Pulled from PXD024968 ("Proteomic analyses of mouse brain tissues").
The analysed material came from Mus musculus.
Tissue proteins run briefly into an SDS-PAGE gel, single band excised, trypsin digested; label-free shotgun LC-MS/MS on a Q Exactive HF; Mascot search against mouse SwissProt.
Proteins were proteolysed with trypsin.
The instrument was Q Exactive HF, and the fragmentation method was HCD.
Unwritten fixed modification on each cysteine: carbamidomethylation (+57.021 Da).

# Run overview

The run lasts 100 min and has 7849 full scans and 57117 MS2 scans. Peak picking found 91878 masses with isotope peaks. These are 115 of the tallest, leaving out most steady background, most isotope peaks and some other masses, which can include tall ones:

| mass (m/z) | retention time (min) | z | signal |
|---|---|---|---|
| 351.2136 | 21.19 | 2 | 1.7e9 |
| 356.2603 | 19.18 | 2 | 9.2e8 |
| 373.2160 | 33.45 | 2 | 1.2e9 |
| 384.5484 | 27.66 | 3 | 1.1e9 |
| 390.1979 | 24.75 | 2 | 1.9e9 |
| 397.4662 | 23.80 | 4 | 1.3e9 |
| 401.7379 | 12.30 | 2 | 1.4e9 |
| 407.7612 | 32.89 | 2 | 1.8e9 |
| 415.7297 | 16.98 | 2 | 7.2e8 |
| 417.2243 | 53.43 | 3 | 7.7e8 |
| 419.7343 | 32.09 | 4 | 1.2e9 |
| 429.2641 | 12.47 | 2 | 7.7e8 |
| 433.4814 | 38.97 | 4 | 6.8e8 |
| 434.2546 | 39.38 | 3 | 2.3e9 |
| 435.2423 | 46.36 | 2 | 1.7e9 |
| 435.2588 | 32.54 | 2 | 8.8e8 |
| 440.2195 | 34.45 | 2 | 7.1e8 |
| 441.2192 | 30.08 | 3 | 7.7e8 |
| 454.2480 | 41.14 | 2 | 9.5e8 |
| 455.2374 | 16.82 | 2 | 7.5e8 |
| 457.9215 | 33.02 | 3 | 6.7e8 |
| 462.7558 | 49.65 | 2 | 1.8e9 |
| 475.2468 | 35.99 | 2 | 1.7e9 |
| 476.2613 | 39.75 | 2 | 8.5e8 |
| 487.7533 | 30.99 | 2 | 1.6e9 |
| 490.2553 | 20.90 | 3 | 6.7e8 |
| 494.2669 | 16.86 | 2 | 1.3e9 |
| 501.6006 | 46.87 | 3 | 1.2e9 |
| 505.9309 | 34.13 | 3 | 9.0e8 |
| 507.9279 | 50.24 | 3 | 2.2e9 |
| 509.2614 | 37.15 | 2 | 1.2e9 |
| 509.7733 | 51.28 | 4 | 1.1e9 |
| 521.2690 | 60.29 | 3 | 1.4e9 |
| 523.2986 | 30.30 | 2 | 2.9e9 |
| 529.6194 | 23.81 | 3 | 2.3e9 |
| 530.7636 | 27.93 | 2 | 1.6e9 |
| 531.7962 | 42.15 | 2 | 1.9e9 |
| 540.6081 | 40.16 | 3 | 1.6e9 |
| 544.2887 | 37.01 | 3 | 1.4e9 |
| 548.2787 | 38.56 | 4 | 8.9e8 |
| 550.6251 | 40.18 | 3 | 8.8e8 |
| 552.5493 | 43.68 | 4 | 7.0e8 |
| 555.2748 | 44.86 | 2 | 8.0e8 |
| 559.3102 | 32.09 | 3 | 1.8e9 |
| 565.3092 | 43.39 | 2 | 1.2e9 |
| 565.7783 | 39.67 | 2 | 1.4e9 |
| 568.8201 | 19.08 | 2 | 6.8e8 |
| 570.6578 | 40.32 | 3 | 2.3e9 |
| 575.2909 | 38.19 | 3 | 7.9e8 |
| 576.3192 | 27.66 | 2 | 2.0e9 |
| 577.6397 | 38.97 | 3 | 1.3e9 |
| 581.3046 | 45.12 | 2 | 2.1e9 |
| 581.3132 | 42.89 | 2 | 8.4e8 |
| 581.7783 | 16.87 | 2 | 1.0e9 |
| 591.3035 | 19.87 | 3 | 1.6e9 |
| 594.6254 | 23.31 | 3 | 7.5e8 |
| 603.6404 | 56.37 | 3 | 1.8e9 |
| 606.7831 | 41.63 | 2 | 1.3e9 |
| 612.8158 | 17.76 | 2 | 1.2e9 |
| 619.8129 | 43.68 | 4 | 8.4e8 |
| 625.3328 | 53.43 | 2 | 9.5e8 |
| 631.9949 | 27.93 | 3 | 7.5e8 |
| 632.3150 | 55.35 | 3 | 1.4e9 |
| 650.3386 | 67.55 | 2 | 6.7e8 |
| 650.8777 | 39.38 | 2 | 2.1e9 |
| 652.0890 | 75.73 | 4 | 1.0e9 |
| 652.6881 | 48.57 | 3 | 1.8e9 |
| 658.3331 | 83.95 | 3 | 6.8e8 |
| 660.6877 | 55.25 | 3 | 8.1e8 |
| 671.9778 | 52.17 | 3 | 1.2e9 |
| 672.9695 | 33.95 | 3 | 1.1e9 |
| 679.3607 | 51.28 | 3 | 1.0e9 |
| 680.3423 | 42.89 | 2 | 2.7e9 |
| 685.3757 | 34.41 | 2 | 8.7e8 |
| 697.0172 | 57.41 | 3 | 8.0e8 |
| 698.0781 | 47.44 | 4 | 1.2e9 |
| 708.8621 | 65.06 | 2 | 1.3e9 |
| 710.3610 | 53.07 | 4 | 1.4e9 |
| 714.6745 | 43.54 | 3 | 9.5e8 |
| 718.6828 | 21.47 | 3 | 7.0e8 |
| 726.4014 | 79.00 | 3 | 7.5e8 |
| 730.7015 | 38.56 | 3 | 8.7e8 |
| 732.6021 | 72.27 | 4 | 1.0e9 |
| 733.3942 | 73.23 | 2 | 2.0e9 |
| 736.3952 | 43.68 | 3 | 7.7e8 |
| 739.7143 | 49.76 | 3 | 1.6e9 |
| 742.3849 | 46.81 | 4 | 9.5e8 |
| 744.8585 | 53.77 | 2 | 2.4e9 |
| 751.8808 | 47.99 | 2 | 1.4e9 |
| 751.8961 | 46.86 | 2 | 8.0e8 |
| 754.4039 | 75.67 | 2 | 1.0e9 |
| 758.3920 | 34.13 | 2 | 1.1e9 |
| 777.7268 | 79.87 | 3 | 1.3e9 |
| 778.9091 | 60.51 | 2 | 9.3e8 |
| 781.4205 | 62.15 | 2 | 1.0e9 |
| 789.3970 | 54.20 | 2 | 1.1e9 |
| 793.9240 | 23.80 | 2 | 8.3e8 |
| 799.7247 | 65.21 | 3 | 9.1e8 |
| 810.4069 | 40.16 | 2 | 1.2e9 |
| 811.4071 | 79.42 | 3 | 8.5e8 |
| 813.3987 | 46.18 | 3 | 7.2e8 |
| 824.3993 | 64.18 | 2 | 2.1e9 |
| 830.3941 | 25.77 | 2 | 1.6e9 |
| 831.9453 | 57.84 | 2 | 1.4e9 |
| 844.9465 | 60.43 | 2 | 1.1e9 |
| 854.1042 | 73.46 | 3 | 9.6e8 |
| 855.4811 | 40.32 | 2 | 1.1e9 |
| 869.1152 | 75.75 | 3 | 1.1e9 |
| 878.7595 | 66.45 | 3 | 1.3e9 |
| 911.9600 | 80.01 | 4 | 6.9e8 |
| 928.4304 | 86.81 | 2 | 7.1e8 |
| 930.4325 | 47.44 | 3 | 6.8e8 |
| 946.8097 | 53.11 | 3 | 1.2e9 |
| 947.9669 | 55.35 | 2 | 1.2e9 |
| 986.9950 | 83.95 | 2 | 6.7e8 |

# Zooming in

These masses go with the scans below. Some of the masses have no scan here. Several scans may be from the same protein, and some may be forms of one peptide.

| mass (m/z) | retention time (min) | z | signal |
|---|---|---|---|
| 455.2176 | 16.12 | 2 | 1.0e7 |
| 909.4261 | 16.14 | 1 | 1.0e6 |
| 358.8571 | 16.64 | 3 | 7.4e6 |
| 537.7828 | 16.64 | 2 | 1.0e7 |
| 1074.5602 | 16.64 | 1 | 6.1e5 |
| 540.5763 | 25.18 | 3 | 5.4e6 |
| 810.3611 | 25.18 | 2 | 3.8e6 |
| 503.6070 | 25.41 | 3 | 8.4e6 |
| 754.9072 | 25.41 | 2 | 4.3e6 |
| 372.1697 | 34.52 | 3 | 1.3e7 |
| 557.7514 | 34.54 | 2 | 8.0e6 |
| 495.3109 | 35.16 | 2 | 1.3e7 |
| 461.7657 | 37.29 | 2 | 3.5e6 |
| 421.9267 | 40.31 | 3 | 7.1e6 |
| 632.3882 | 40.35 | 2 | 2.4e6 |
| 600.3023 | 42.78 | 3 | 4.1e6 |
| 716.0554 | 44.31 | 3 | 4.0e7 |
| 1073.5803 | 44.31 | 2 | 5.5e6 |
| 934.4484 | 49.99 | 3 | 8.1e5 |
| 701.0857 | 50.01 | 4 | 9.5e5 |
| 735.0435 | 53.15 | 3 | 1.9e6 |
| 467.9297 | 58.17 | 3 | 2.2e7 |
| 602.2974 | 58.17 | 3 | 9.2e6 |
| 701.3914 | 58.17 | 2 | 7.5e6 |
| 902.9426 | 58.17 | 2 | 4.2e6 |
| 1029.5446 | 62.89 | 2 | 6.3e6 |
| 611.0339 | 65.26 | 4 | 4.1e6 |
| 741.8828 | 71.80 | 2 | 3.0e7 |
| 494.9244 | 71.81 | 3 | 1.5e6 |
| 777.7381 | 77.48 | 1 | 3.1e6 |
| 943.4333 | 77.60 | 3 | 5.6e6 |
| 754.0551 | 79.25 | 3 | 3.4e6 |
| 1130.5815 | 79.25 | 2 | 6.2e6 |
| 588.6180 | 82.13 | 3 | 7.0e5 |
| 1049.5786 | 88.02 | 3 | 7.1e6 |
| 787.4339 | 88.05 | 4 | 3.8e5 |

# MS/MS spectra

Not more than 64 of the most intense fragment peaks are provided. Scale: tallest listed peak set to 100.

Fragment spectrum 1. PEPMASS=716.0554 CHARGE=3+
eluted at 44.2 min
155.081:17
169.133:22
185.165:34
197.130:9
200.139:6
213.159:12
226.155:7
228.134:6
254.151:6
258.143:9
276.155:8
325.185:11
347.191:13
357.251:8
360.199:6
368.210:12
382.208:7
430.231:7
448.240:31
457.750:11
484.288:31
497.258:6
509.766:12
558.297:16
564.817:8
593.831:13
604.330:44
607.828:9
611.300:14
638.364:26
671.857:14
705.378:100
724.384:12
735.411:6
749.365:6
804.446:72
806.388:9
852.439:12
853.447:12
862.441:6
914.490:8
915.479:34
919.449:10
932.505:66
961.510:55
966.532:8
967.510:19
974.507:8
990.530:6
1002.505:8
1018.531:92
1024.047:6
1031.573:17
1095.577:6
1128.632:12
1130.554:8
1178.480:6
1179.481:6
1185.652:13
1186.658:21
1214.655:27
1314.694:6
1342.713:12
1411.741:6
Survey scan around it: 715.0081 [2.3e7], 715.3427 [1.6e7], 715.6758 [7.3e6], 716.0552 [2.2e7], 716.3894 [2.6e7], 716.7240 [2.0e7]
Best hit: VLDRPGPPEGPVQVTGVTAEK
P(correct): 0.99
From: Titin (Ttn, A2ASS6)
Peak annotations:
- 155.08: int(PG)
- 169.13: int(PV-CO)
- 185.17: a2
- 197.13: int(PV)
- 200.14: int(VQ-CO)
- 213.16: b2
- 228.13: int(VQ)
- 254.15: int(GPV)
- 258.14: y2-H2O
- 276.16: y2
- 325.19: int(PVQ)
- 347.19: y3
- 368.21: b7^2
- 382.21: int(GPVQ)
- 430.23: y4-H2O
- 448.24: y4
- 457.75: y9-H2O^2
- 484.29: b4
- 509.77: b10^2
- 558.30: b11^2
- 564.82: y11^2
- 604.33: y6
- 607.83: b12^2
- 638.36: b6
- 671.86: b13^2
- 705.38: y7
- 735.41: b7
- 804.45: y8
- 914.49: y9-H2O
- 915.48: y9-NH3
- 932.51: y9
- 961.51: b9
- 967.51: y19^2
- 990.53: a10
- 1018.53: b10
- 1024.05: y20^2
- 1031.57: y10
- 1128.63: y11
- 1185.65: y12
- 1186.66: a12
- 1214.66: b12
- 1314.69: y13
- 1342.71: b13
- 1411.74: y14
Probably mixed in: KMEGDLNEMEIQLNHANR, 3+, precursor 714.67. Ions: y3 360.20, y4 497.26, y5 611.30, y6 724.38, y7 852.44

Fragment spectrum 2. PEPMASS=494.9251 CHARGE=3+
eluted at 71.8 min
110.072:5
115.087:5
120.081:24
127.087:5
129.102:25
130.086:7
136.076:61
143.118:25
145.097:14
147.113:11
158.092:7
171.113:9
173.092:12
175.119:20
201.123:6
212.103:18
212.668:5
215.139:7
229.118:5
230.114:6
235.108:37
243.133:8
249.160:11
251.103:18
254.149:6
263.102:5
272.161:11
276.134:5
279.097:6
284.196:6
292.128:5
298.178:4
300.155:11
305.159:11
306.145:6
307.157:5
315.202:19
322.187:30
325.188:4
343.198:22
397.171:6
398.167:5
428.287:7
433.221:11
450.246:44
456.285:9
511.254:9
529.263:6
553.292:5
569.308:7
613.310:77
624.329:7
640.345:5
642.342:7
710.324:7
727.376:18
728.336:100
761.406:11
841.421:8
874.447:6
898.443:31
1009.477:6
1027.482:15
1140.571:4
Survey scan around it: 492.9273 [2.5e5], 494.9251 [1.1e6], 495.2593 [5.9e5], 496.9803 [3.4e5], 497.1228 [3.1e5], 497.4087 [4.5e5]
Best hit: ATGLIEGLDYQFR
P(correct): 0.99
From: Titin (Ttn, A2ASS6)
Peak annotations:
- 120.08: imm(F)
- 136.08: imm(Y)
- 143.12: int(GL-CO)
- 145.10: a2
- 158.09: y1-NH3
- 171.11: int(GL)
- 173.09: b2
- 175.12: y1
- 201.12: int(LD-CO)
- 212.10: b3-H2O
- 215.14: int(IE-CO)
- 229.12: int(LD)
- 230.11: b3
- 243.13: int(IE)
- 251.10: int(DY-CO)
- 254.15: int(TGL-H2O)
- 272.16: int(TGL)
- 276.13: int(QF)
- 279.10: int(DY)
- 284.20: int(GLI)
- 292.13: int(YQ)
- 300.16: int(IEG)
- 305.16: y2-NH3
- 307.16: y4^2
- 315.20: a4
- 322.19: y2
- 325.19: b4-H2O
- 343.20: b4
- 428.29: a5
- 433.22: y3-NH3
- 450.25: y3
- 456.29: b5
- 613.31: y4
- 642.34: b7
- 710.32: y5-H2O
- 728.34: y5
- 841.42: y6
- 898.44: y7
- 1009.48: y8-H2O
- 1027.48: y8
- 1140.57: y9

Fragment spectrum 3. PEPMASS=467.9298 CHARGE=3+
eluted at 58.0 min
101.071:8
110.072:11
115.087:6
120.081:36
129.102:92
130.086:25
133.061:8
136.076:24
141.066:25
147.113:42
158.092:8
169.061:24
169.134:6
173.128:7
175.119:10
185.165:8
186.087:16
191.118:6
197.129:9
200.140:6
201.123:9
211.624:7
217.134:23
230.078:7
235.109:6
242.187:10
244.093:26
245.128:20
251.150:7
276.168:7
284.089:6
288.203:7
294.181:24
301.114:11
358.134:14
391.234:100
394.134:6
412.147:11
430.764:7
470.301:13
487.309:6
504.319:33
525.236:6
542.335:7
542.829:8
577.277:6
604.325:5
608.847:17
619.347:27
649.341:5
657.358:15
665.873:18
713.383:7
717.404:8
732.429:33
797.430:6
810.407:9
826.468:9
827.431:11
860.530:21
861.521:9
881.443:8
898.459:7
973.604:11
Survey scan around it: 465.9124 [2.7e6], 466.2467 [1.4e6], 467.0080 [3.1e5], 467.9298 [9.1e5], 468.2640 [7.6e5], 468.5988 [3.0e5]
Best hit: ANDQLKIDIPFK
P(correct): 0.99
From: Titin (Ttn, A2ASS6)
Peak annotations:
- 101.07: imm(Q)
- 120.08: imm(F)
- 129.10: y1-H2O
- 130.09: y1-NH3
- 147.11: y1
- 158.09: a2
- 169.06: b2-NH3
- 186.09: b2
- 217.13: int(PF-CO)
- 230.08: int(ND)
- 242.19: int(LK)
- 244.09: int(DQ)
- 245.13: int(PF)
- 284.09: b3-NH3
- 294.18: y2
- 301.11: b3
- 358.13: int(NDQ)
- 391.23: y3
- 412.15: b4-NH3
- 430.76: y7^2
- 487.31: y8^2
- 504.32: y4
- 525.24: b5-NH3
- 542.34: y9-H2O^2
- 542.83: y9-NH3^2
- 608.85: y10^2
- 619.35: y5
- 657.36: y11-NH3^2
- 665.87: y11^2
- 732.43: y6
- 860.53: y7
- 881.44: b8-NH3
- 898.46: b8
- 973.60: y8

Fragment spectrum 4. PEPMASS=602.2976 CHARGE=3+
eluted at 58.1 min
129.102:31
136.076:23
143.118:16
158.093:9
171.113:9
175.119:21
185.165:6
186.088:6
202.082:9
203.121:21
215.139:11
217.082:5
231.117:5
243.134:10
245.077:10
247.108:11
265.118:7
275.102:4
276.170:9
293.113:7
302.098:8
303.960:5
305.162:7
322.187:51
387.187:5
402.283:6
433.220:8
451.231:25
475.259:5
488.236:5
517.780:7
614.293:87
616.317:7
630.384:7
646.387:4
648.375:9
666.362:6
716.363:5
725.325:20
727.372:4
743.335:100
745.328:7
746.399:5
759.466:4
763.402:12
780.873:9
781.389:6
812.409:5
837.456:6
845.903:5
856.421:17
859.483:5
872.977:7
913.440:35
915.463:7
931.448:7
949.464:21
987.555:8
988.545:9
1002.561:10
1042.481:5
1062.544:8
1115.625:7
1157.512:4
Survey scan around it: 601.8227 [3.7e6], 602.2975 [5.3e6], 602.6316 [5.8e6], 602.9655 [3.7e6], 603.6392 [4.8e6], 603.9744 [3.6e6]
Best hit: FKTTGLDEGLEYEFR
P(correct): 0.98
From: Titin (Ttn, A2ASS6)
Peak annotations:
- 136.08: imm(Y)
- 143.12: int(GL-CO)
- 158.09: y1-NH3
- 171.11: int(GL)
- 175.12: y1
- 215.14: int(LE-CO)
- 217.08: int(DE-CO)
- 243.13: int(LE)
- 245.08: int(DE)
- 265.12: int(EY-CO)
- 275.10: int(EY-H2O)
- 276.17: b2
- 293.11: int(EY)
- 302.10: int(DEG)
- 305.16: y2-NH3
- 322.19: y2
- 387.19: int(TGLD)
- 433.22: y3-H2O
- 451.23: y3
- 614.29: y4
- 648.38: b6
- 725.33: y5-H2O
- 743.34: y5
- 763.40: b7
- 856.42: y6
- 913.44: y7
- 931.45: b9-H2O
- 949.46: b9
- 1042.48: y8
- 1062.54: b10
- 1157.51: y9

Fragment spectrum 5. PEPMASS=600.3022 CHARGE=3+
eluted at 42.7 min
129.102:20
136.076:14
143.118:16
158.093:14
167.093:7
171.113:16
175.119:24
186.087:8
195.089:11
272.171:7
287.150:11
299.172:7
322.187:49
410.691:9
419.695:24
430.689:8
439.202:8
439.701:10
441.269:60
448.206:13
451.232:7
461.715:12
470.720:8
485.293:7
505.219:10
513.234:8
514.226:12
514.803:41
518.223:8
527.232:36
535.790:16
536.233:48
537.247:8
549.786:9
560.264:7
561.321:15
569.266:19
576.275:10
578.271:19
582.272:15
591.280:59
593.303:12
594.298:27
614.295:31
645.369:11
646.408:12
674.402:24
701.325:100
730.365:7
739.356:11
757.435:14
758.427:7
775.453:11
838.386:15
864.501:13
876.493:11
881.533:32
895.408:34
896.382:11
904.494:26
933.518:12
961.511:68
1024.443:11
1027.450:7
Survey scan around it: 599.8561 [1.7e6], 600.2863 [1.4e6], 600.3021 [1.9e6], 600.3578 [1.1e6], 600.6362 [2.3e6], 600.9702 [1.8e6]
Best hit: FRVTGLTEGHSYEFR
P(correct): 0.99
From: Titin (Ttn, A2ASS6)
Peak annotations:
- 136.08: imm(Y)
- 143.12: int(GL-CO)
- 158.09: y1-NH3
- 167.09: int(GH-CO)
- 171.11: int(GL)
- 175.12: y1
- 195.09: int(GH)
- 287.15: b2-NH3
- 322.19: y2
- 410.69: y6-H2O^2
- 419.70: y6^2
- 439.20: y7-H2O^2
- 448.21: y7^2
- 451.23: y3
- 549.79: b10^2
- 561.32: b5
- 593.30: b11^2
- 594.30: p-H2O^3
- 614.30: y4
- 646.41: a6
- 674.40: b6
- 701.33: y5
- 739.36: b13^2
- 757.44: b7-H2O
- 758.43: b7-NH3
- 775.45: b7
- 838.39: y6
- 876.49: a8
- 895.41: y7
- 904.49: b8
- 933.52: a9
- 961.51: b9
- 1024.44: y8

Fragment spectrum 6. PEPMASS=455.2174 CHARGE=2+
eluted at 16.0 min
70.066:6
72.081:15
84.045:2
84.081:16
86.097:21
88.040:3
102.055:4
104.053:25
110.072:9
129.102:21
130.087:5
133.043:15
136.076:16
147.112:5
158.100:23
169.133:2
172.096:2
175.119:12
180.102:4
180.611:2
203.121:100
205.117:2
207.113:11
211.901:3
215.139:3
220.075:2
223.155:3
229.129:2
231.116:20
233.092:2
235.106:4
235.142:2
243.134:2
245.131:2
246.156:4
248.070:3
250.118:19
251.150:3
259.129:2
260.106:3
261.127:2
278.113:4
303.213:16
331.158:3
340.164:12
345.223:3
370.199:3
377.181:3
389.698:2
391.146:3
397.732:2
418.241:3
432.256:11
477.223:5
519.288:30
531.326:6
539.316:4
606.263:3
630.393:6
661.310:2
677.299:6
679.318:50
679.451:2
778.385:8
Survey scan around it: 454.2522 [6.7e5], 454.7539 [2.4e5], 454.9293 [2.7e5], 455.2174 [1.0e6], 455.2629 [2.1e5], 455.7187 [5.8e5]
Best hit: MVCSSVAR
P(correct): 0.99
From: Titin (Ttn, A2ASS6)
Peak annotations:
- 72.08: imm(V)
- 104.05: imm(M)
- 133.04: imm(C(cam))
- 175.12: y1
- 203.12: a2
- 220.08: int(CS-CO)
- 229.13: y2-NH3
- 231.12: b2
- 246.16: y2
- 248.07: int(CS)
- 260.11: int(VC)
- 331.16: y6-H2O^2
- 340.16: y6^2
- 345.22: y3
- 389.70: y7^2
- 391.15: b3
- 432.26: y4
- 519.29: y5
- 661.31: y6-H2O
- 679.32: y6
- 778.39: y7
Probably mixed in: NYVIDKR, 2+, precursor 454.25. Ions: b2 278.11, y2 303.21, b3 377.18, y3 418.24, y4 531.33, y5 630.39

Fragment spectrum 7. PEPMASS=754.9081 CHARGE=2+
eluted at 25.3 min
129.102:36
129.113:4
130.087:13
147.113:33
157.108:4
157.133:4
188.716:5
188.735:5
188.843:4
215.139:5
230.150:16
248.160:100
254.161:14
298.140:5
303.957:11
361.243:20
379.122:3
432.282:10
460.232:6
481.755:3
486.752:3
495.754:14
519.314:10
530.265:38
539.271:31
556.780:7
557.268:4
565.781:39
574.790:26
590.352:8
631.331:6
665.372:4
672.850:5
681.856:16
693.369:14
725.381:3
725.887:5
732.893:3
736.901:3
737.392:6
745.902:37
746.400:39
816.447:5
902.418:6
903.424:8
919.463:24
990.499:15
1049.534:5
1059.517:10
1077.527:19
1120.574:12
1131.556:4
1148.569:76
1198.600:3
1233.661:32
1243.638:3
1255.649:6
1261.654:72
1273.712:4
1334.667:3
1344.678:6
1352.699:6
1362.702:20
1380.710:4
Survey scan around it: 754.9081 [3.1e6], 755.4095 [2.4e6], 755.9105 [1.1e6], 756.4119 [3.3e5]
Best hit: RPGPPSTPEASAITK
P(correct): 0.99
From: Titin (Ttn, A2ASS6)
Peak annotations:
- 129.10: y1-H2O
- 129.11: a1
- 130.09: y1-NH3
- 147.11: y1
- 215.14: int(IT)
- 230.15: y2-H2O
- 248.16: y2
- 254.16: b2
- 298.14: int(PEA)
- 361.24: y3
- 432.28: y4
- 460.23: b9^2
- 486.75: b10-H2O^2
- 495.75: b10^2
- 519.31: y5
- 530.27: b11-H2O^2
- 539.27: b11^2
- 565.78: b12-H2O^2
- 574.79: b12^2
- 590.35: y6
- 631.33: b13^2
- 665.37: a7
- 672.85: b14-H2O^2
- 681.86: b14^2
- 693.37: b7
- 745.90: p-H2O^2
- 746.40: p-NH3^2
- 816.45: y8
- 919.46: b9
- 990.50: b10
- 1049.53: a11
- 1059.52: b11-H2O
- 1077.53: b11
- 1120.57: a12
- 1148.57: b12
- 1233.66: a13
- 1243.64: b13-H2O
- 1255.65: y13
- 1261.65: b13
- 1352.70: y14
- 1362.70: b14

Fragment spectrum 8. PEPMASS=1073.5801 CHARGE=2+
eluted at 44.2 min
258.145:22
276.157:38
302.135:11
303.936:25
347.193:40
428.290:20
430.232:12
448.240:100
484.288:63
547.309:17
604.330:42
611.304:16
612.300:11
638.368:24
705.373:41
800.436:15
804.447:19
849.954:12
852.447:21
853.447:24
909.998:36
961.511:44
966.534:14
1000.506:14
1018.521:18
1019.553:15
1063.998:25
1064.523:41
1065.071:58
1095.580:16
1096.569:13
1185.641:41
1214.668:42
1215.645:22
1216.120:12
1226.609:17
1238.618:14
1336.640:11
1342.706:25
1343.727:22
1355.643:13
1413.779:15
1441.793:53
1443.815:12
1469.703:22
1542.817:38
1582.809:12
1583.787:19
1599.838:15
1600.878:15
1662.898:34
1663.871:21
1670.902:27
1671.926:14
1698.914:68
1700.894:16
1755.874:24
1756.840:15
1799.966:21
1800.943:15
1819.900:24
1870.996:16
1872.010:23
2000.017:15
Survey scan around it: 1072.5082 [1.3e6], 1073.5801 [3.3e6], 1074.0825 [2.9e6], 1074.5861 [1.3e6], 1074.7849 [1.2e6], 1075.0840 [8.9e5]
The same neutral mass as scan 1, in a different charge state and at about the same time. Shared peaks include scan 1's b13, y2, y3, y4, y6, y7, y8 and y12.
Best hit: VLDRPGPPEGPVQVTGVTAEK
P(correct): 0.99
From: Titin (Ttn, A2ASS6)
Peak annotations:
- 258.15: y2-H2O
- 276.16: y2
- 302.14: int(TAE)
- 347.19: y3
- 430.23: y4-H2O
- 448.24: y4
- 484.29: b4
- 547.31: y5
- 604.33: y6
- 638.37: b6
- 705.37: y7
- 800.44: b16^2
- 804.45: y8
- 849.95: b17^2
- 910.00: y18^2
- 961.51: b9
- 1000.51: b20^2
- 1018.52: b10
- 1065.07: p-NH3^2
- 1185.64: y12
- 1214.67: b12
- 1342.71: b13
- 1413.78: a14
- 1441.79: b14
- 1542.82: b15
- 1582.81: b16-NH3
- 1599.84: b16
- 1662.90: y17
- 1698.91: b17
- 1799.97: b18
- 1800.94: y18-H2O
- 1871.00: b19
- 1872.01: b19 isotope
- 2000.02: b20

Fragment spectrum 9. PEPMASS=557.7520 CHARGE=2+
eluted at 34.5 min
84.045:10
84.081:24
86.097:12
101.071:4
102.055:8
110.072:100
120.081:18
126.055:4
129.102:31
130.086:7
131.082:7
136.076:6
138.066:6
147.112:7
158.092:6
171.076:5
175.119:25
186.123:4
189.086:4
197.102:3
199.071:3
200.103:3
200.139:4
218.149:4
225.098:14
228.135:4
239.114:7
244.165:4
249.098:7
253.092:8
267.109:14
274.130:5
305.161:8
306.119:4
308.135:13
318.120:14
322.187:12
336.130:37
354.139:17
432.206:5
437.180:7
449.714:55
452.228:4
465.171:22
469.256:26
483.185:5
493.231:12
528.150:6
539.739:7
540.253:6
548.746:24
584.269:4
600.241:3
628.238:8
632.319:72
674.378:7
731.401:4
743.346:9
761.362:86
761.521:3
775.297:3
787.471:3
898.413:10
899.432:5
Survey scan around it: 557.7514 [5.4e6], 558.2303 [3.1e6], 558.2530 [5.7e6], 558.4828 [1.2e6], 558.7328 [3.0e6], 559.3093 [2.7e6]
Best hit: ESHEYFFR
P(correct): 0.99
From: Titin (Ttn, A2ASS6)
Peak annotations:
- 84.05: imm(E-H2O)
- 102.06: a1
- 110.07: imm(H)
- 120.08: imm(F)
- 136.08: imm(Y)
- 158.09: y1-NH3
- 175.12: y1
- 189.09: a2
- 197.10: int(SH-CO)
- 199.07: b2-H2O
- 225.10: int(SH)
- 239.11: int(HE-CO)
- 249.10: int(HE-H2O)
- 267.11: int(HE)
- 305.16: y2-NH3
- 322.19: y2
- 336.13: b3-H2O
- 354.14: b3
- 449.71: y6^2
- 452.23: y3-NH3
- 465.17: b4-H2O
- 469.26: y3
- 483.19: b4
- 493.23: y7^2
- 548.75: p-H2O^2
- 628.24: b5-H2O
- 632.32: y4
- 743.35: y5-H2O
- 761.36: y5
- 898.41: y6

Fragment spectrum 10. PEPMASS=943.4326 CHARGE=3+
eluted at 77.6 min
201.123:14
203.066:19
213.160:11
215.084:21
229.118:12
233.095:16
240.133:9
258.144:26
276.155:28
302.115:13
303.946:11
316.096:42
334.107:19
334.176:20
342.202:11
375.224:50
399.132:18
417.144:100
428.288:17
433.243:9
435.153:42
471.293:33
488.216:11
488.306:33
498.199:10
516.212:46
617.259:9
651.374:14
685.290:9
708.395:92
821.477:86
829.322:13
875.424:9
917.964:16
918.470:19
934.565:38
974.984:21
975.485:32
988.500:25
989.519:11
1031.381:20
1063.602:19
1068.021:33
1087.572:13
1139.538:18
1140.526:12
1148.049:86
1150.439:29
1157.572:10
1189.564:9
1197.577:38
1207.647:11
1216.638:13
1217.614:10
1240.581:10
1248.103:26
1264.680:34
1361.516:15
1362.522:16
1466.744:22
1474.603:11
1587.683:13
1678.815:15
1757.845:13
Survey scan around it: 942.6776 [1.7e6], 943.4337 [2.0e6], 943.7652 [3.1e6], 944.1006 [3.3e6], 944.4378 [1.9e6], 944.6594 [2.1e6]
Best hit: DSMTVCWNRPDSDGGSEIIGYIVEK
P(correct): 0.99
From: Titin (Ttn, A2ASS6)
Peak annotations:
- 201.12: int(TV)
- 203.07: b2
- 213.16: int(IV)
- 215.08: int(MT-H2O)
- 229.12: int(VE)
- 233.10: int(MT)
- 258.14: y2-H2O
- 276.16: y2
- 316.10: b3-H2O
- 334.11: b3
- 334.18: int(IGY)
- 342.20: int(IVE)
- 375.22: y3
- 417.14: b4-H2O
- 433.24: int(GYIV)
- 435.15: b4
- 488.31: y4
- 516.21: b5-H2O
- 617.26: int(CWNR)
- 651.37: y5
- 708.40: y6
- 821.48: y7
- 917.96: y17^2
- 918.47: y17^2 isotope
- 934.57: y8
- 974.98: y18^2
- 975.49: y18^2 isotope
- 1063.60: y9
- 1068.02: y19^2
- 1139.54: y20-NH3^2
- 1148.05: y20^2
- 1197.58: y21^2
- 1207.65: y11
- 1248.10: y22^2
- 1264.68: y12
- 1466.74: y14
- 1678.82: y16

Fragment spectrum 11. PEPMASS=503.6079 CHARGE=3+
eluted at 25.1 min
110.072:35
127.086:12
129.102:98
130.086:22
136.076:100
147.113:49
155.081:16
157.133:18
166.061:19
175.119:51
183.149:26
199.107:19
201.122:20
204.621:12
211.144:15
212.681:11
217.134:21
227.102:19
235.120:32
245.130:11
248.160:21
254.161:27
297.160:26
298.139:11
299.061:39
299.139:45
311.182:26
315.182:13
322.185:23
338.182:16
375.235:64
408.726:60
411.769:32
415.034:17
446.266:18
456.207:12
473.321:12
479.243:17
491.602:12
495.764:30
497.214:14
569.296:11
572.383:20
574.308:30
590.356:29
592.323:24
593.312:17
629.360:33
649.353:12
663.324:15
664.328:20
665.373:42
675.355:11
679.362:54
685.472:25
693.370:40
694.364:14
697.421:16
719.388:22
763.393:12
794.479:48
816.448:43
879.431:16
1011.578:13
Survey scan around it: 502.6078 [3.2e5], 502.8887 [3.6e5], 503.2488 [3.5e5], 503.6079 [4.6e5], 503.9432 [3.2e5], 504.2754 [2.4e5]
Same neutral mass as scan 7, in a different charge state and at about the same time. The peaks in common include scan 7's b2, b7, y1, y2, y6 and y8.
Best hit: RPGPPSTPEASAITK
P(correct): 0.99
From: Titin (Ttn, A2ASS6)
Peak annotations:
- 129.10: y1-H2O
- 130.09: y1-NH3
- 147.11: y1
- 204.62: b4^2
- 248.16: y2
- 254.16: b2
- 298.14: int(PEA)
- 311.18: b3
- 338.18: b7-H2O^2
- 408.73: y8^2
- 456.21: int(PEASA)
- 569.30: int(PEASAI)
- 574.31: b6-H2O
- 590.36: y6
- 592.32: b6
- 665.37: a7
- 675.36: b7-H2O
- 693.37: b7
- 719.39: y7
- 816.45: y8

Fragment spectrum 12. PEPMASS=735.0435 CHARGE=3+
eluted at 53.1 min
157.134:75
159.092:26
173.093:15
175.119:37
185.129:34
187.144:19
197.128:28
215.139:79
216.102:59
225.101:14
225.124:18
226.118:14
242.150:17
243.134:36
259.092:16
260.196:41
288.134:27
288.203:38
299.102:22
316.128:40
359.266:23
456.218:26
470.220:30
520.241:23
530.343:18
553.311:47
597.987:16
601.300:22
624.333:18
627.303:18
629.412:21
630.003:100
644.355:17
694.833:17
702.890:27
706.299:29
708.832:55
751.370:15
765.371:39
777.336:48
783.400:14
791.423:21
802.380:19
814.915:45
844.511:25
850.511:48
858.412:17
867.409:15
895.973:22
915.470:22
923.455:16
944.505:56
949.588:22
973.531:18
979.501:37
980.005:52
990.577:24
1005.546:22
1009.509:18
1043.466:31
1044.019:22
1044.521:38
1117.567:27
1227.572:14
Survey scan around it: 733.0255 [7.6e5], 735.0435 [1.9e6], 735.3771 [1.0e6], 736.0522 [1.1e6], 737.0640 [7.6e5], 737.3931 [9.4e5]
Best hit: WEPPKYDGGSHVTNYIVLK
P(correct): 0.90
From: Titin (Ttn, A2ASS6)
Peak annotations:
- 159.09: imm(W)
- 260.20: y2
- 288.13: a2
- 316.13: b2
- 359.27: y3
- 630.00: y17^3
- 644.36: y12^2
- 783.40: y14^2
- 850.51: y7
- 895.97: y16^2
- 944.51: y17^2

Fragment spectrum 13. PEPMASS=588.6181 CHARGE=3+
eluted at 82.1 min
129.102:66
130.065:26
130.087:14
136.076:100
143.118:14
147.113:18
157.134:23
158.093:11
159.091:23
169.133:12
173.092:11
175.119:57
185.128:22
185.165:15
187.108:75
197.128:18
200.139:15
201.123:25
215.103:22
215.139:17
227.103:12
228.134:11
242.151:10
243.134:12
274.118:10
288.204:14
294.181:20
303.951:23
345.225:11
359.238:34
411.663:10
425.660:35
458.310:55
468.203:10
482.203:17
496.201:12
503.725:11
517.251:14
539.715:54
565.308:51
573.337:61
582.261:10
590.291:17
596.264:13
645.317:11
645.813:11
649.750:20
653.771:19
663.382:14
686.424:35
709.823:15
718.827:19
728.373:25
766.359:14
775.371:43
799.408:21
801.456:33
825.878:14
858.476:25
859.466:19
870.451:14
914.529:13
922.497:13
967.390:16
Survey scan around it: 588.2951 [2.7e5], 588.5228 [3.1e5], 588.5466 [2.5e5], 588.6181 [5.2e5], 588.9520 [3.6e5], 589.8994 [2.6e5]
Best hit: DVLEEPEIDLDVALR with a calcium ion in place of two protons (+37.947 Da); the site is not settled
P(correct): 0.90
From: Titin (Ttn, A2ASS6)
Peak annotations:
- 158.09: y1-NH3
- 175.12: y1
- 187.11: a2
- 215.10: b2
- 288.20: y2
- 359.24: y3
- 458.31: y4
- 517.25: y13^3
- 573.34: y5
- 645.32: y11-H2O^2
- 686.42: y6
- 709.82: y12-H2O^2
- 718.83: y12^2
- 766.36: y13-H2O^2
- 775.37: y13^2
- 801.46: y7
- 914.53: y8

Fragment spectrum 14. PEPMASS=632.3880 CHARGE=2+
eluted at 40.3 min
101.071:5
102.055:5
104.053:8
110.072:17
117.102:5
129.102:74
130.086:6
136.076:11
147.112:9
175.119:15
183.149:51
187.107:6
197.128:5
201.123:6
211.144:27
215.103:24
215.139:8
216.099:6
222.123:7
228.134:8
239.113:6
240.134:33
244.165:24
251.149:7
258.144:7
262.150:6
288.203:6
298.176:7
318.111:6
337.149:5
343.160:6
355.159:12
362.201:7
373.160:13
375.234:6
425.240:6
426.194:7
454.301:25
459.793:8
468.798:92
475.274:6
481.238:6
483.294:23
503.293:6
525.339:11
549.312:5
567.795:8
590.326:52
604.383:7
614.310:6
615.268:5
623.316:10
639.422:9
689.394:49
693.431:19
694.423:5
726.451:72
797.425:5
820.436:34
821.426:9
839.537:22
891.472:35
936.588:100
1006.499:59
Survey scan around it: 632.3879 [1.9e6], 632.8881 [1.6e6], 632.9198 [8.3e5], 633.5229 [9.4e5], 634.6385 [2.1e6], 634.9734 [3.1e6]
Best hit: VDIPISGKPLPK
P(correct): 0.99
From: Titin (Ttn, A2ASS6)
Peak annotations:
- 129.10: y1-H2O
- 130.09: y1-NH3
- 147.11: y1
- 187.11: a2
- 215.10: b2
- 240.13: int(ISG-H2O)
- 244.17: y2
- 258.14: int(ISG)
- 298.18: int(PIS)
- 425.24: b4
- 454.30: y4
- 459.79: y9-H2O^2
- 468.80: y9^2
- 483.29: int(PISGK)
- 525.34: y10^2
- 639.42: y6
- 726.45: y7
- 839.54: y8
- 936.59: y9

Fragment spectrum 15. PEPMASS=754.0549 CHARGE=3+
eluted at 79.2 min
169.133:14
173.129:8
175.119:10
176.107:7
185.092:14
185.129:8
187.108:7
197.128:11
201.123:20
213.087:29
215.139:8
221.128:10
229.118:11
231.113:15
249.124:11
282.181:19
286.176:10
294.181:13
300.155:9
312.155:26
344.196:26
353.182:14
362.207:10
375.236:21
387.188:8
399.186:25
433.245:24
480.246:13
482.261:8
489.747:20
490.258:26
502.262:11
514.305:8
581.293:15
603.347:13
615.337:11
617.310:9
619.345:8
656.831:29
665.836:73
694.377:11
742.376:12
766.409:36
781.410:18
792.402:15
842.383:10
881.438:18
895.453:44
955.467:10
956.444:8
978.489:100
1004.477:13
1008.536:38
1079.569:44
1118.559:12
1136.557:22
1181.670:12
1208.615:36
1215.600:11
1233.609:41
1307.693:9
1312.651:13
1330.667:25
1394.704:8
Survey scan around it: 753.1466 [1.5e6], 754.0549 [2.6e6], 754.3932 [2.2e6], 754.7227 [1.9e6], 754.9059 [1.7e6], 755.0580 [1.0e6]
Best hit: FTLAVSPVDPPGTPDYIDVTR
P(correct): 0.99
From: Titin (Ttn, A2ASS6)
Peak annotations:
- 169.13: int(PV-CO)
- 175.12: y1
- 185.09: int(SP)
- 185.13: int(LA)
- 187.11: int(VS)
- 197.13: int(PV)
- 213.09: int(DP)
- 215.14: int(TL)
- 221.13: a2
- 229.12: int(ID)
- 231.11: b2-H2O
- 249.12: b2
- 286.18: int(TLA)
- 312.16: int(PVD)
- 344.20: b3-H2O
- 353.18: int(PPGT)
- 362.21: b3
- 375.24: y3
- 399.19: int(SPVD)
- 433.25: b4
- 489.75: y8^2
- 490.26: y4
- 514.31: b5-H2O
- 603.35: y5
- 617.31: y11^2
- 619.35: b6
- 656.83: y12-H2O^2
- 665.84: y12^2
- 766.41: y6
- 881.44: y7
- 978.49: y8
- 1136.56: y10
- 1215.60: y11-H2O
- 1233.61: y11
- 1312.65: y12-H2O
- 1330.67: y12
Probably mixed in: LSVEALNSLTGEFK, 2+, precursor 754.40. Ions: b2 201.12, y2 294.18, y4 480.25, y5 581.29, y6 694.38, y7 781.41, y8 895.45, y9 1008.54, y10 1079.57, y11 1208.62, y12 1307.69

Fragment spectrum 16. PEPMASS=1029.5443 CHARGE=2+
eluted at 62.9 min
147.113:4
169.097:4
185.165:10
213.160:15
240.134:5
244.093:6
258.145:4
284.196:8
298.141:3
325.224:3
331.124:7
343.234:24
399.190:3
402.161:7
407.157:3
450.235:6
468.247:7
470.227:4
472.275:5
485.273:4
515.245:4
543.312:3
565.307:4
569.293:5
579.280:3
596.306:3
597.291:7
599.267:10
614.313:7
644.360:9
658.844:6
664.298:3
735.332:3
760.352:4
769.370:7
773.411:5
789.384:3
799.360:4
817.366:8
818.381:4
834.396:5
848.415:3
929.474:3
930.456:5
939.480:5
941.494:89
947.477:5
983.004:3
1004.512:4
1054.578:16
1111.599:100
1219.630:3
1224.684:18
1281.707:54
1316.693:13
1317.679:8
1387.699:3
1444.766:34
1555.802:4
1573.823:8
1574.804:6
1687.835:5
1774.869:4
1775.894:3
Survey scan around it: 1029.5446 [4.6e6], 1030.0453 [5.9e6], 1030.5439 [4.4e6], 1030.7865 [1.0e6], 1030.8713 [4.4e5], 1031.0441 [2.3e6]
Best hit: VLASNEYGIGLPAETAEPVK
P(correct): 0.99
From: Titin (Ttn, A2ASS6)
Peak annotations:
- 147.11: y1
- 169.10: int(PA)
- 185.17: a2
- 213.16: b2
- 244.09: int(NE)
- 284.20: b3
- 298.14: int(PAE)
- 325.22: y3-H2O
- 331.12: int(SNE)
- 343.23: y3
- 399.19: int(PAET)
- 402.16: int(ASNE)
- 407.16: int(NEY)
- 468.25: b5-NH3
- 470.23: int(PAETA)
- 472.28: y4
- 485.27: b5
- 543.31: y5
- 596.31: b6-H2O
- 597.29: b6-NH3
- 599.27: int(PAETAE)
- 614.31: b6
- 644.36: y6
- 760.35: b7-NH3
- 773.41: y7
- 817.37: b8-NH3
- 834.40: b8
- 929.47: b9-H2O
- 930.46: b9-NH3
- 941.49: y9
- 947.48: b9
- 1004.51: b10
- 1054.58: y10
- 1111.60: y11
- 1224.68: y12
- 1281.71: y13
- 1444.77: y14
- 1555.80: y15-H2O
- 1573.82: y15
- 1687.84: y16
- 1774.87: y17

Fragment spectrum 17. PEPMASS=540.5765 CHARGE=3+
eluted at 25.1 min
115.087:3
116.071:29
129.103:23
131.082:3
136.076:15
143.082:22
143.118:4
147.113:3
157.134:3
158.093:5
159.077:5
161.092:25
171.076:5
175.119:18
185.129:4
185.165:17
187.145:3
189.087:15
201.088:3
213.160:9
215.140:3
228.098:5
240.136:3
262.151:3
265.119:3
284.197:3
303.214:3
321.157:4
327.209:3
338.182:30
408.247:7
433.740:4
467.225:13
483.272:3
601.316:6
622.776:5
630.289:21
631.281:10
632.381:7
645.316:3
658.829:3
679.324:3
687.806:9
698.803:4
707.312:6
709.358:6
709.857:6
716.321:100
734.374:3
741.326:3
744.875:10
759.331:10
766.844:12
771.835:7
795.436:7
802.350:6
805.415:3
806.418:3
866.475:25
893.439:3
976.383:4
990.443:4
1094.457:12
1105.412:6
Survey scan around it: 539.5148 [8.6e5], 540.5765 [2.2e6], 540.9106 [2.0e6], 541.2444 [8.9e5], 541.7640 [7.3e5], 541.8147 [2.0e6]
Best hit: STGLREGCEYEYR
P(correct): 0.99
From: Titin (Ttn, A2ASS6)
Peak annotations:
- 131.08: int(TG-CO)
- 136.08: imm(Y)
- 158.09: y1-NH3
- 159.08: int(TG)
- 161.09: a2
- 171.08: b2-H2O
- 175.12: y1
- 189.09: b2
- 228.10: b3-H2O
- 321.16: y2-NH3
- 338.18: y2
- 467.23: y3
- 630.29: y4
- 687.81: y10^2
- 707.31: y11-H2O^2
- 716.32: y11^2
- 741.33: y5-H2O
- 759.33: y5
- 766.84: y12^2
- 976.38: y7

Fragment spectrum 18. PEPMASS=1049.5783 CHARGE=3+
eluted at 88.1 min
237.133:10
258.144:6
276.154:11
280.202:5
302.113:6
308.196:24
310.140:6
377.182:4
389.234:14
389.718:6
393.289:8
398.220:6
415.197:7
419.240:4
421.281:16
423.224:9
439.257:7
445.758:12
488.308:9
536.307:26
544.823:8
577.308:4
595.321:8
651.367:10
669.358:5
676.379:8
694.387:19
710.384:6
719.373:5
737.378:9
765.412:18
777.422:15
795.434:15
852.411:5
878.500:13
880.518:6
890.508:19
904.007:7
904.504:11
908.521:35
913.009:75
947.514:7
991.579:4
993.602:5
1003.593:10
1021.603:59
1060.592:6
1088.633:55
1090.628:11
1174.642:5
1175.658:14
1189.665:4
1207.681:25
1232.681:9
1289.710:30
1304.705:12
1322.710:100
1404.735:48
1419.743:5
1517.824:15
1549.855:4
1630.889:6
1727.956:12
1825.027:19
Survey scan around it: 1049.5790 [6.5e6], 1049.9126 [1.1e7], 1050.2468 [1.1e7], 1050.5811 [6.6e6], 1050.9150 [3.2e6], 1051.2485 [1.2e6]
Best hit: HVSLGTVTLLWDPPLIDGGSPIINYVIEK
P(correct): 0.99
From: Titin (Ttn, A2ASS6)
Peak annotations:
- 237.13: b2
- 258.14: y2-H2O
- 276.15: y2
- 302.11: int(WD)
- 308.20: int(PPL)
- 310.14: int(DPP)
- 377.18: int(NYV)
- 389.23: y3
- 398.22: b8^2
- 415.20: int(LWD)
- 419.24: b4-H2O
- 421.28: int(PPLI)
- 423.22: int(DPPL)
- 439.26: int(PLID)
- 445.76: b9-H2O^2
- 488.31: y4
- 536.31: y9-NH3^2
- 544.82: y9^2
- 577.31: b6-H2O
- 595.32: b6
- 651.37: y5
- 676.38: b7-H2O
- 694.39: b7
- 710.38: b13^2
- 765.41: y6
- 777.42: b8-H2O
- 795.43: b8
- 878.50: y7
- 880.52: a9
- 890.51: b9-H2O
- 904.01: y17-H2O^2
- 904.50: y17-NH3^2
- 908.52: b9
- 913.01: y17^2
- 991.58: y8
- 993.60: a10
- 1003.59: b10-H2O
- 1021.60: b10
- 1088.63: y9
- 1175.66: y10
- 1189.67: b11-H2O
- 1207.68: b11
- 1232.68: y11
- 1289.71: y12
- 1304.71: b12-H2O
- 1322.71: b12
- 1404.74: y13
- 1419.74: b13
- 1517.82: y14
- 1630.89: y15
- 1727.96: y16
- 1825.03: y17

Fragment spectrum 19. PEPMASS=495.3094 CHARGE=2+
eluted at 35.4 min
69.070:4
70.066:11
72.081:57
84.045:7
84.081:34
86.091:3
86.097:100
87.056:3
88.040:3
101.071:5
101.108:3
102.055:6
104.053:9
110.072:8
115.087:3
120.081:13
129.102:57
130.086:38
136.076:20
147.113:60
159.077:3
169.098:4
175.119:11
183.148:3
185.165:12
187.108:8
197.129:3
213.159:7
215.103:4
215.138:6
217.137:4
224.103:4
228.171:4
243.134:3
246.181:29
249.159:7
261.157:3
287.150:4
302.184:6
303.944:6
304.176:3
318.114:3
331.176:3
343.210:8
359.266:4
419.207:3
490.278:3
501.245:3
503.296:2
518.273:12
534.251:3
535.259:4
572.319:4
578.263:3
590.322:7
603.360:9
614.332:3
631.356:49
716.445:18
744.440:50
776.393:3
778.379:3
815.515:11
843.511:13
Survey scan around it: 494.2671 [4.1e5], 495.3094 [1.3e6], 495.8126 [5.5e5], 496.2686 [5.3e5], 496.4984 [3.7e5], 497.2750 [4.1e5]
Best hit: FRDVIIVK
P(correct): 0.99
From: Titin (Ttn, A2ASS6)
Peak annotations:
- 72.08: imm(V)
- 84.08: imm(K-NH3)
- 86.10: imm(L/I)
- 88.04: imm(D)
- 101.11: imm(K)
- 120.08: imm(F)
- 129.10: y1-H2O
- 130.09: y1-NH3
- 147.11: y1
- 185.17: int(VI-CO)
- 187.11: int(DV-CO)
- 213.16: int(VI)
- 215.10: int(DV)
- 228.17: y2-H2O
- 246.18: y2
- 287.15: b2-NH3
- 304.18: b2
- 359.27: y3
- 419.21: b3
- 490.28: a4
- 501.25: b4-NH3
- 518.27: b4
- 603.36: a5
- 614.33: b5-NH3
- 631.36: b5
- 716.45: a6
- 744.44: b6
- 815.52: a7
- 843.51: b7

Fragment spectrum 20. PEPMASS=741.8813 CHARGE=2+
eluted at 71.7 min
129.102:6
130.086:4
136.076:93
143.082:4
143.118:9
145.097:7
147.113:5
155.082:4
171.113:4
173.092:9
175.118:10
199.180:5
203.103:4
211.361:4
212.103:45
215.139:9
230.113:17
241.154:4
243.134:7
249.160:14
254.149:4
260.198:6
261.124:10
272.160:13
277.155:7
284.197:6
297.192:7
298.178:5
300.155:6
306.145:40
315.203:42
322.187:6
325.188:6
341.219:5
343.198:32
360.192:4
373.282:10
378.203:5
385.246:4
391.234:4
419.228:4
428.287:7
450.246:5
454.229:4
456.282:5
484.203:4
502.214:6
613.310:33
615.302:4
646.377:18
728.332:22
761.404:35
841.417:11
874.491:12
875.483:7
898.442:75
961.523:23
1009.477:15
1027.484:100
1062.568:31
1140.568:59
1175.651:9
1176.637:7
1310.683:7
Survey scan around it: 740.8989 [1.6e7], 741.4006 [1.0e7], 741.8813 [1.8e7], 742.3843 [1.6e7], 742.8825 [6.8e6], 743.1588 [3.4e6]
The same neutral mass as scan 2, in a different charge state and at about the same time. Shared peaks include scan 2's y2, y3, y4, y5, y6, y7, y8 and y9.
Best hit: ATGLIEGLDYQFR
P(correct): 0.99
From: Titin (Ttn, A2ASS6)
Peak annotations:
- 136.08: imm(Y)
- 143.12: int(GL-CO)
- 145.10: a2
- 155.08: b2-H2O
- 171.11: int(GL)
- 173.09: b2
- 175.12: y1
- 212.10: b3-H2O
- 215.14: int(IE-CO)
- 230.11: b3
- 243.13: int(IE)
- 254.15: int(TGL-H2O)
- 272.16: int(TGL)
- 284.20: int(GLI)
- 300.16: int(IEG)
- 315.20: a4
- 322.19: y2
- 325.19: b4-H2O
- 343.20: b4
- 385.25: int(TGLI)
- 428.29: a5
- 450.25: y3
- 456.28: b5
- 613.31: y4
- 728.33: y5
- 841.42: y6
- 898.44: y7
- 1009.48: y8-H2O
- 1027.48: y8
- 1140.57: y9
- 1310.68: y11

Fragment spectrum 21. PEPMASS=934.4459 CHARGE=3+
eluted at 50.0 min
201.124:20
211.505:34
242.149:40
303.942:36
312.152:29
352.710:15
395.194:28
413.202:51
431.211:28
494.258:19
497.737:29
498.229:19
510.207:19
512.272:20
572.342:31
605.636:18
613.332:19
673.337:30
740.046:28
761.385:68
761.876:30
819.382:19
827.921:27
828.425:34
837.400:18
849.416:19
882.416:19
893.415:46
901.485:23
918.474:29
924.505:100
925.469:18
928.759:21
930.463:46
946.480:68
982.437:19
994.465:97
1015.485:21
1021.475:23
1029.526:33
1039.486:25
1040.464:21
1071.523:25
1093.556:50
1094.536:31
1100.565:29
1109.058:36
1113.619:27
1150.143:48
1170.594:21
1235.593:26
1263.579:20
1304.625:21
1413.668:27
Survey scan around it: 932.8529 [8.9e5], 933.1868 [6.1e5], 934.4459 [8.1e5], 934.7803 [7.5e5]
Best hit: ESITVGWHEPVSNGGSAVTGYHLEM(ox)K
P(correct): 0.90
From: Titin (Ttn, A2ASS6)
Peak annotations:
- 312.15: b3-H2O
- 413.20: b4-H2O
- 431.21: b4
- 497.74: y8^2
- 510.21: int(GWHE)
- 512.27: b5-H2O
- 673.34: y5
- 819.38: b16^2
- 893.42: y7
- 928.76: p-NH3^3
- 930.46: y8-CH4SO
- 994.47: y8
- 1021.48: b9-H2O
- 1039.49: b9
- 1093.56: y9
- 1235.59: b11
- 1304.63: b12-H2O

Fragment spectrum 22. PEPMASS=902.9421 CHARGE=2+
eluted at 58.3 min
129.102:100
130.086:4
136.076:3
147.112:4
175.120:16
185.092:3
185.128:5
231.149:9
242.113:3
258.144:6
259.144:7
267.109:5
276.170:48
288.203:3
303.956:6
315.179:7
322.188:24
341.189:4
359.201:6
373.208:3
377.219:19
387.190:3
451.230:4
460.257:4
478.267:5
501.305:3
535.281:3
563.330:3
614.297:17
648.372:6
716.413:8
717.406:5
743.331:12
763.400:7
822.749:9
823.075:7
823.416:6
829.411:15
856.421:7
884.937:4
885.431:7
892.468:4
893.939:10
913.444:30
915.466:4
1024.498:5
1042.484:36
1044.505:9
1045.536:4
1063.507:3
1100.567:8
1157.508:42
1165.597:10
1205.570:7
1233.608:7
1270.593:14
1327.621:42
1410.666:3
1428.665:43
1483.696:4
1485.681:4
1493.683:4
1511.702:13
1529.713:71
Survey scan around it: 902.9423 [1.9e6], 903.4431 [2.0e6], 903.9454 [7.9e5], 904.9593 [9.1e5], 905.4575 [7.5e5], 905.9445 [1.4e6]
Same neutral mass as scan 4, at another charge and at about the same time. The peaks in common include scan 4's y2, y3, y4, y5, y6, y7, y8 and y9.
Best hit: FKTTGLDEGLEYEFR
P(correct): 0.99
From: Titin (Ttn, A2ASS6)
Peak annotations:
- 136.08: imm(Y)
- 175.12: y1
- 259.14: b2-NH3
- 276.17: b2
- 322.19: y2
- 373.21: int(TTGL)
- 377.22: b3
- 387.19: int(TGLD)
- 451.23: y3
- 460.26: b4-H2O
- 478.27: b4
- 614.30: y4
- 648.37: b6
- 743.33: y5
- 763.40: b7
- 829.41: y14^2
- 856.42: y6
- 893.94: p-H2O^2
- 913.44: y7
- 1042.48: y8
- 1157.51: y9
- 1270.59: y10
- 1327.62: y11
- 1410.67: y12-H2O
- 1428.67: y12
- 1483.70: b13
- 1511.70: y13-H2O
- 1529.71: y13

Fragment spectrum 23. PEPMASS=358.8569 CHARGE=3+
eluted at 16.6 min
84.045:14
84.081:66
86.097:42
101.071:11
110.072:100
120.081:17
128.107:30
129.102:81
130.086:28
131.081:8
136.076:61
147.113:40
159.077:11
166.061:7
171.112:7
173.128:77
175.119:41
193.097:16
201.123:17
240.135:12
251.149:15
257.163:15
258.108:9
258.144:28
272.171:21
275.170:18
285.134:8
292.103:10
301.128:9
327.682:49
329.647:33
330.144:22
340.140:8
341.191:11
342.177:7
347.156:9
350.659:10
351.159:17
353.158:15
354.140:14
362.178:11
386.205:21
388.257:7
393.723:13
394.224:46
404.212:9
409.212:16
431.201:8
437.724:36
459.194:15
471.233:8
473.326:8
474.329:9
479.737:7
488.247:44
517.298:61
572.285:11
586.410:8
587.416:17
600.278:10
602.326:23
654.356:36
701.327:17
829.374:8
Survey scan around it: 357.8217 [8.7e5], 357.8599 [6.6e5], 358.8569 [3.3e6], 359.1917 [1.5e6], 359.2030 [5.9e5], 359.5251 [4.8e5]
Best hit: VTGYHLEQK
P(correct): 0.99
From: Titin (Ttn, A2ASS6)
Peak annotations:
- 84.05: imm(E-H2O)
- 84.08: imm(K-NH3)
- 86.10: imm(L/I)
- 101.07: imm(Q)
- 110.07: imm(H)
- 129.10: y1-H2O
- 130.09: y1-NH3
- 131.08: int(TG-CO)
- 136.08: imm(Y)
- 147.11: y1
- 159.08: int(TG)
- 173.13: a2
- 201.12: b2
- 240.14: b3-H2O
- 251.15: int(HL)
- 257.16: y2-H2O
- 258.11: int(EQ)
- 258.14: b3
- 275.17: y2
- 301.13: int(YH)
- 327.68: y5^2
- 386.21: y3-H2O
- 404.21: y3
- 409.21: y6^2
- 437.72: y7^2
- 471.23: int(GYHL)
- 479.74: y8-NH3^2
- 488.25: y8^2
- 517.30: y4
- 654.36: y5

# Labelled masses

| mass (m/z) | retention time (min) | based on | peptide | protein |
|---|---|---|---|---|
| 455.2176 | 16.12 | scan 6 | MVCSSVAR | Ttn |
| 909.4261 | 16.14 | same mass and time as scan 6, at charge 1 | MVCSSVAR | Ttn |
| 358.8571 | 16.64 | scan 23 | VTGYHLEQK | Ttn |
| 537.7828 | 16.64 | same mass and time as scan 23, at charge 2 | VTGYHLEQK | Ttn |
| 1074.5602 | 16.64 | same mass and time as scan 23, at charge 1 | VTGYHLEQK | Ttn |
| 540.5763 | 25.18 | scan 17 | STGLREGCEYEYR | Ttn |
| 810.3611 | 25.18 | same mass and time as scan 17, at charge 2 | STGLREGCEYEYR | Ttn |
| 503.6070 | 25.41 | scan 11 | RPGPPSTPEASAITK | Ttn |
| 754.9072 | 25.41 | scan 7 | RPGPPSTPEASAITK | Ttn |
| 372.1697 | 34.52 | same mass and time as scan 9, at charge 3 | ESHEYFFR | Ttn |
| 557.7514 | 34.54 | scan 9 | ESHEYFFR | Ttn |
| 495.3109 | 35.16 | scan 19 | FRDVIIVK | Ttn |
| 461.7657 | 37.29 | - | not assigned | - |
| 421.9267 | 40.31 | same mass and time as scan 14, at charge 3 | VDIPISGKPLPK | Ttn |
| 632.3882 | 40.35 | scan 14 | VDIPISGKPLPK | Ttn |
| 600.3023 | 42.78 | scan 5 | FRVTGLTEGHSYEFR | Ttn |
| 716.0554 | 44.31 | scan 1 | VLDRPGPPEGPVQVTGVTAEK | Ttn |
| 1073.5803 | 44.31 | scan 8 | VLDRPGPPEGPVQVTGVTAEK | Ttn |
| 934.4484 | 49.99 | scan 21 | ESITVGWHEPVSNGGSAVTGYHLEM(ox)K | Ttn |
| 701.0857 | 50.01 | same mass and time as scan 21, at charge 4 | ESITVGWHEPVSNGGSAVTGYHLEM(ox)K | Ttn |
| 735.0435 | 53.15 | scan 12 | WEPPKYDGGSHVTNYIVLK | Ttn |
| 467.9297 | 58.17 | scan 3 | ANDQLKIDIPFK | Ttn |
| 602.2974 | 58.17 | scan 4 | FKTTGLDEGLEYEFR | Ttn |
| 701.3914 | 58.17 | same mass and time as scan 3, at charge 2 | ANDQLKIDIPFK | Ttn |
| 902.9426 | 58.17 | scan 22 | FKTTGLDEGLEYEFR | Ttn |
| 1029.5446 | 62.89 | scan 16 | VLASNEYGIGLPAETAEPVK | Ttn |
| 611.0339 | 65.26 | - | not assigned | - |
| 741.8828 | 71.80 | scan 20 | ATGLIEGLDYQFR | Ttn |
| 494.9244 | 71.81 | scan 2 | ATGLIEGLDYQFR | Ttn |
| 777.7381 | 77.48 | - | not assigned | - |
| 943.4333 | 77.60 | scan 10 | DSMTVCWNRPDSDGGSEIIGYIVEK | Ttn |
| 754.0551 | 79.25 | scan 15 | FTLAVSPVDPPGTPDYIDVTR | Ttn |
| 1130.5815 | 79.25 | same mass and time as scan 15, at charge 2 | FTLAVSPVDPPGTPDYIDVTR | Ttn |
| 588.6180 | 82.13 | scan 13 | DVLEEPEIDLDVALR plus a calcium ion in place of two protons (+37.947 Da), site not determined | Ttn |
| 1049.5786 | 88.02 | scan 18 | HVSLGTVTLLWDPPLIDGGSPIINYVIEK | Ttn |
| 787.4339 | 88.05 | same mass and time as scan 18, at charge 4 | HVSLGTVTLLWDPPLIDGGSPIINYVIEK | Ttn |

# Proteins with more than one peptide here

- Scans 1, 2, 3, 4, 5, 6, 7, 8, 9, 10, 11, 12, 13, 14, 15, 16, 17, 18, 19, 20, 21, 22 and 23: 19 peptides of Titin (Ttn, A2ASS6). These scans cover residues 25504-25524, 25622-25646, 26325-26333, 26353-26367, 26690-26704, 26750-26764, 27061-27080, 27197-27208, 27584-27591, 27833-27845, 28228-28235, 28285-28296, 28380-28398, 28473-28498, 29053-29067, 29165-29193, 29495-29502, 29607-29619 and 29637-29657 of its 35213 residues.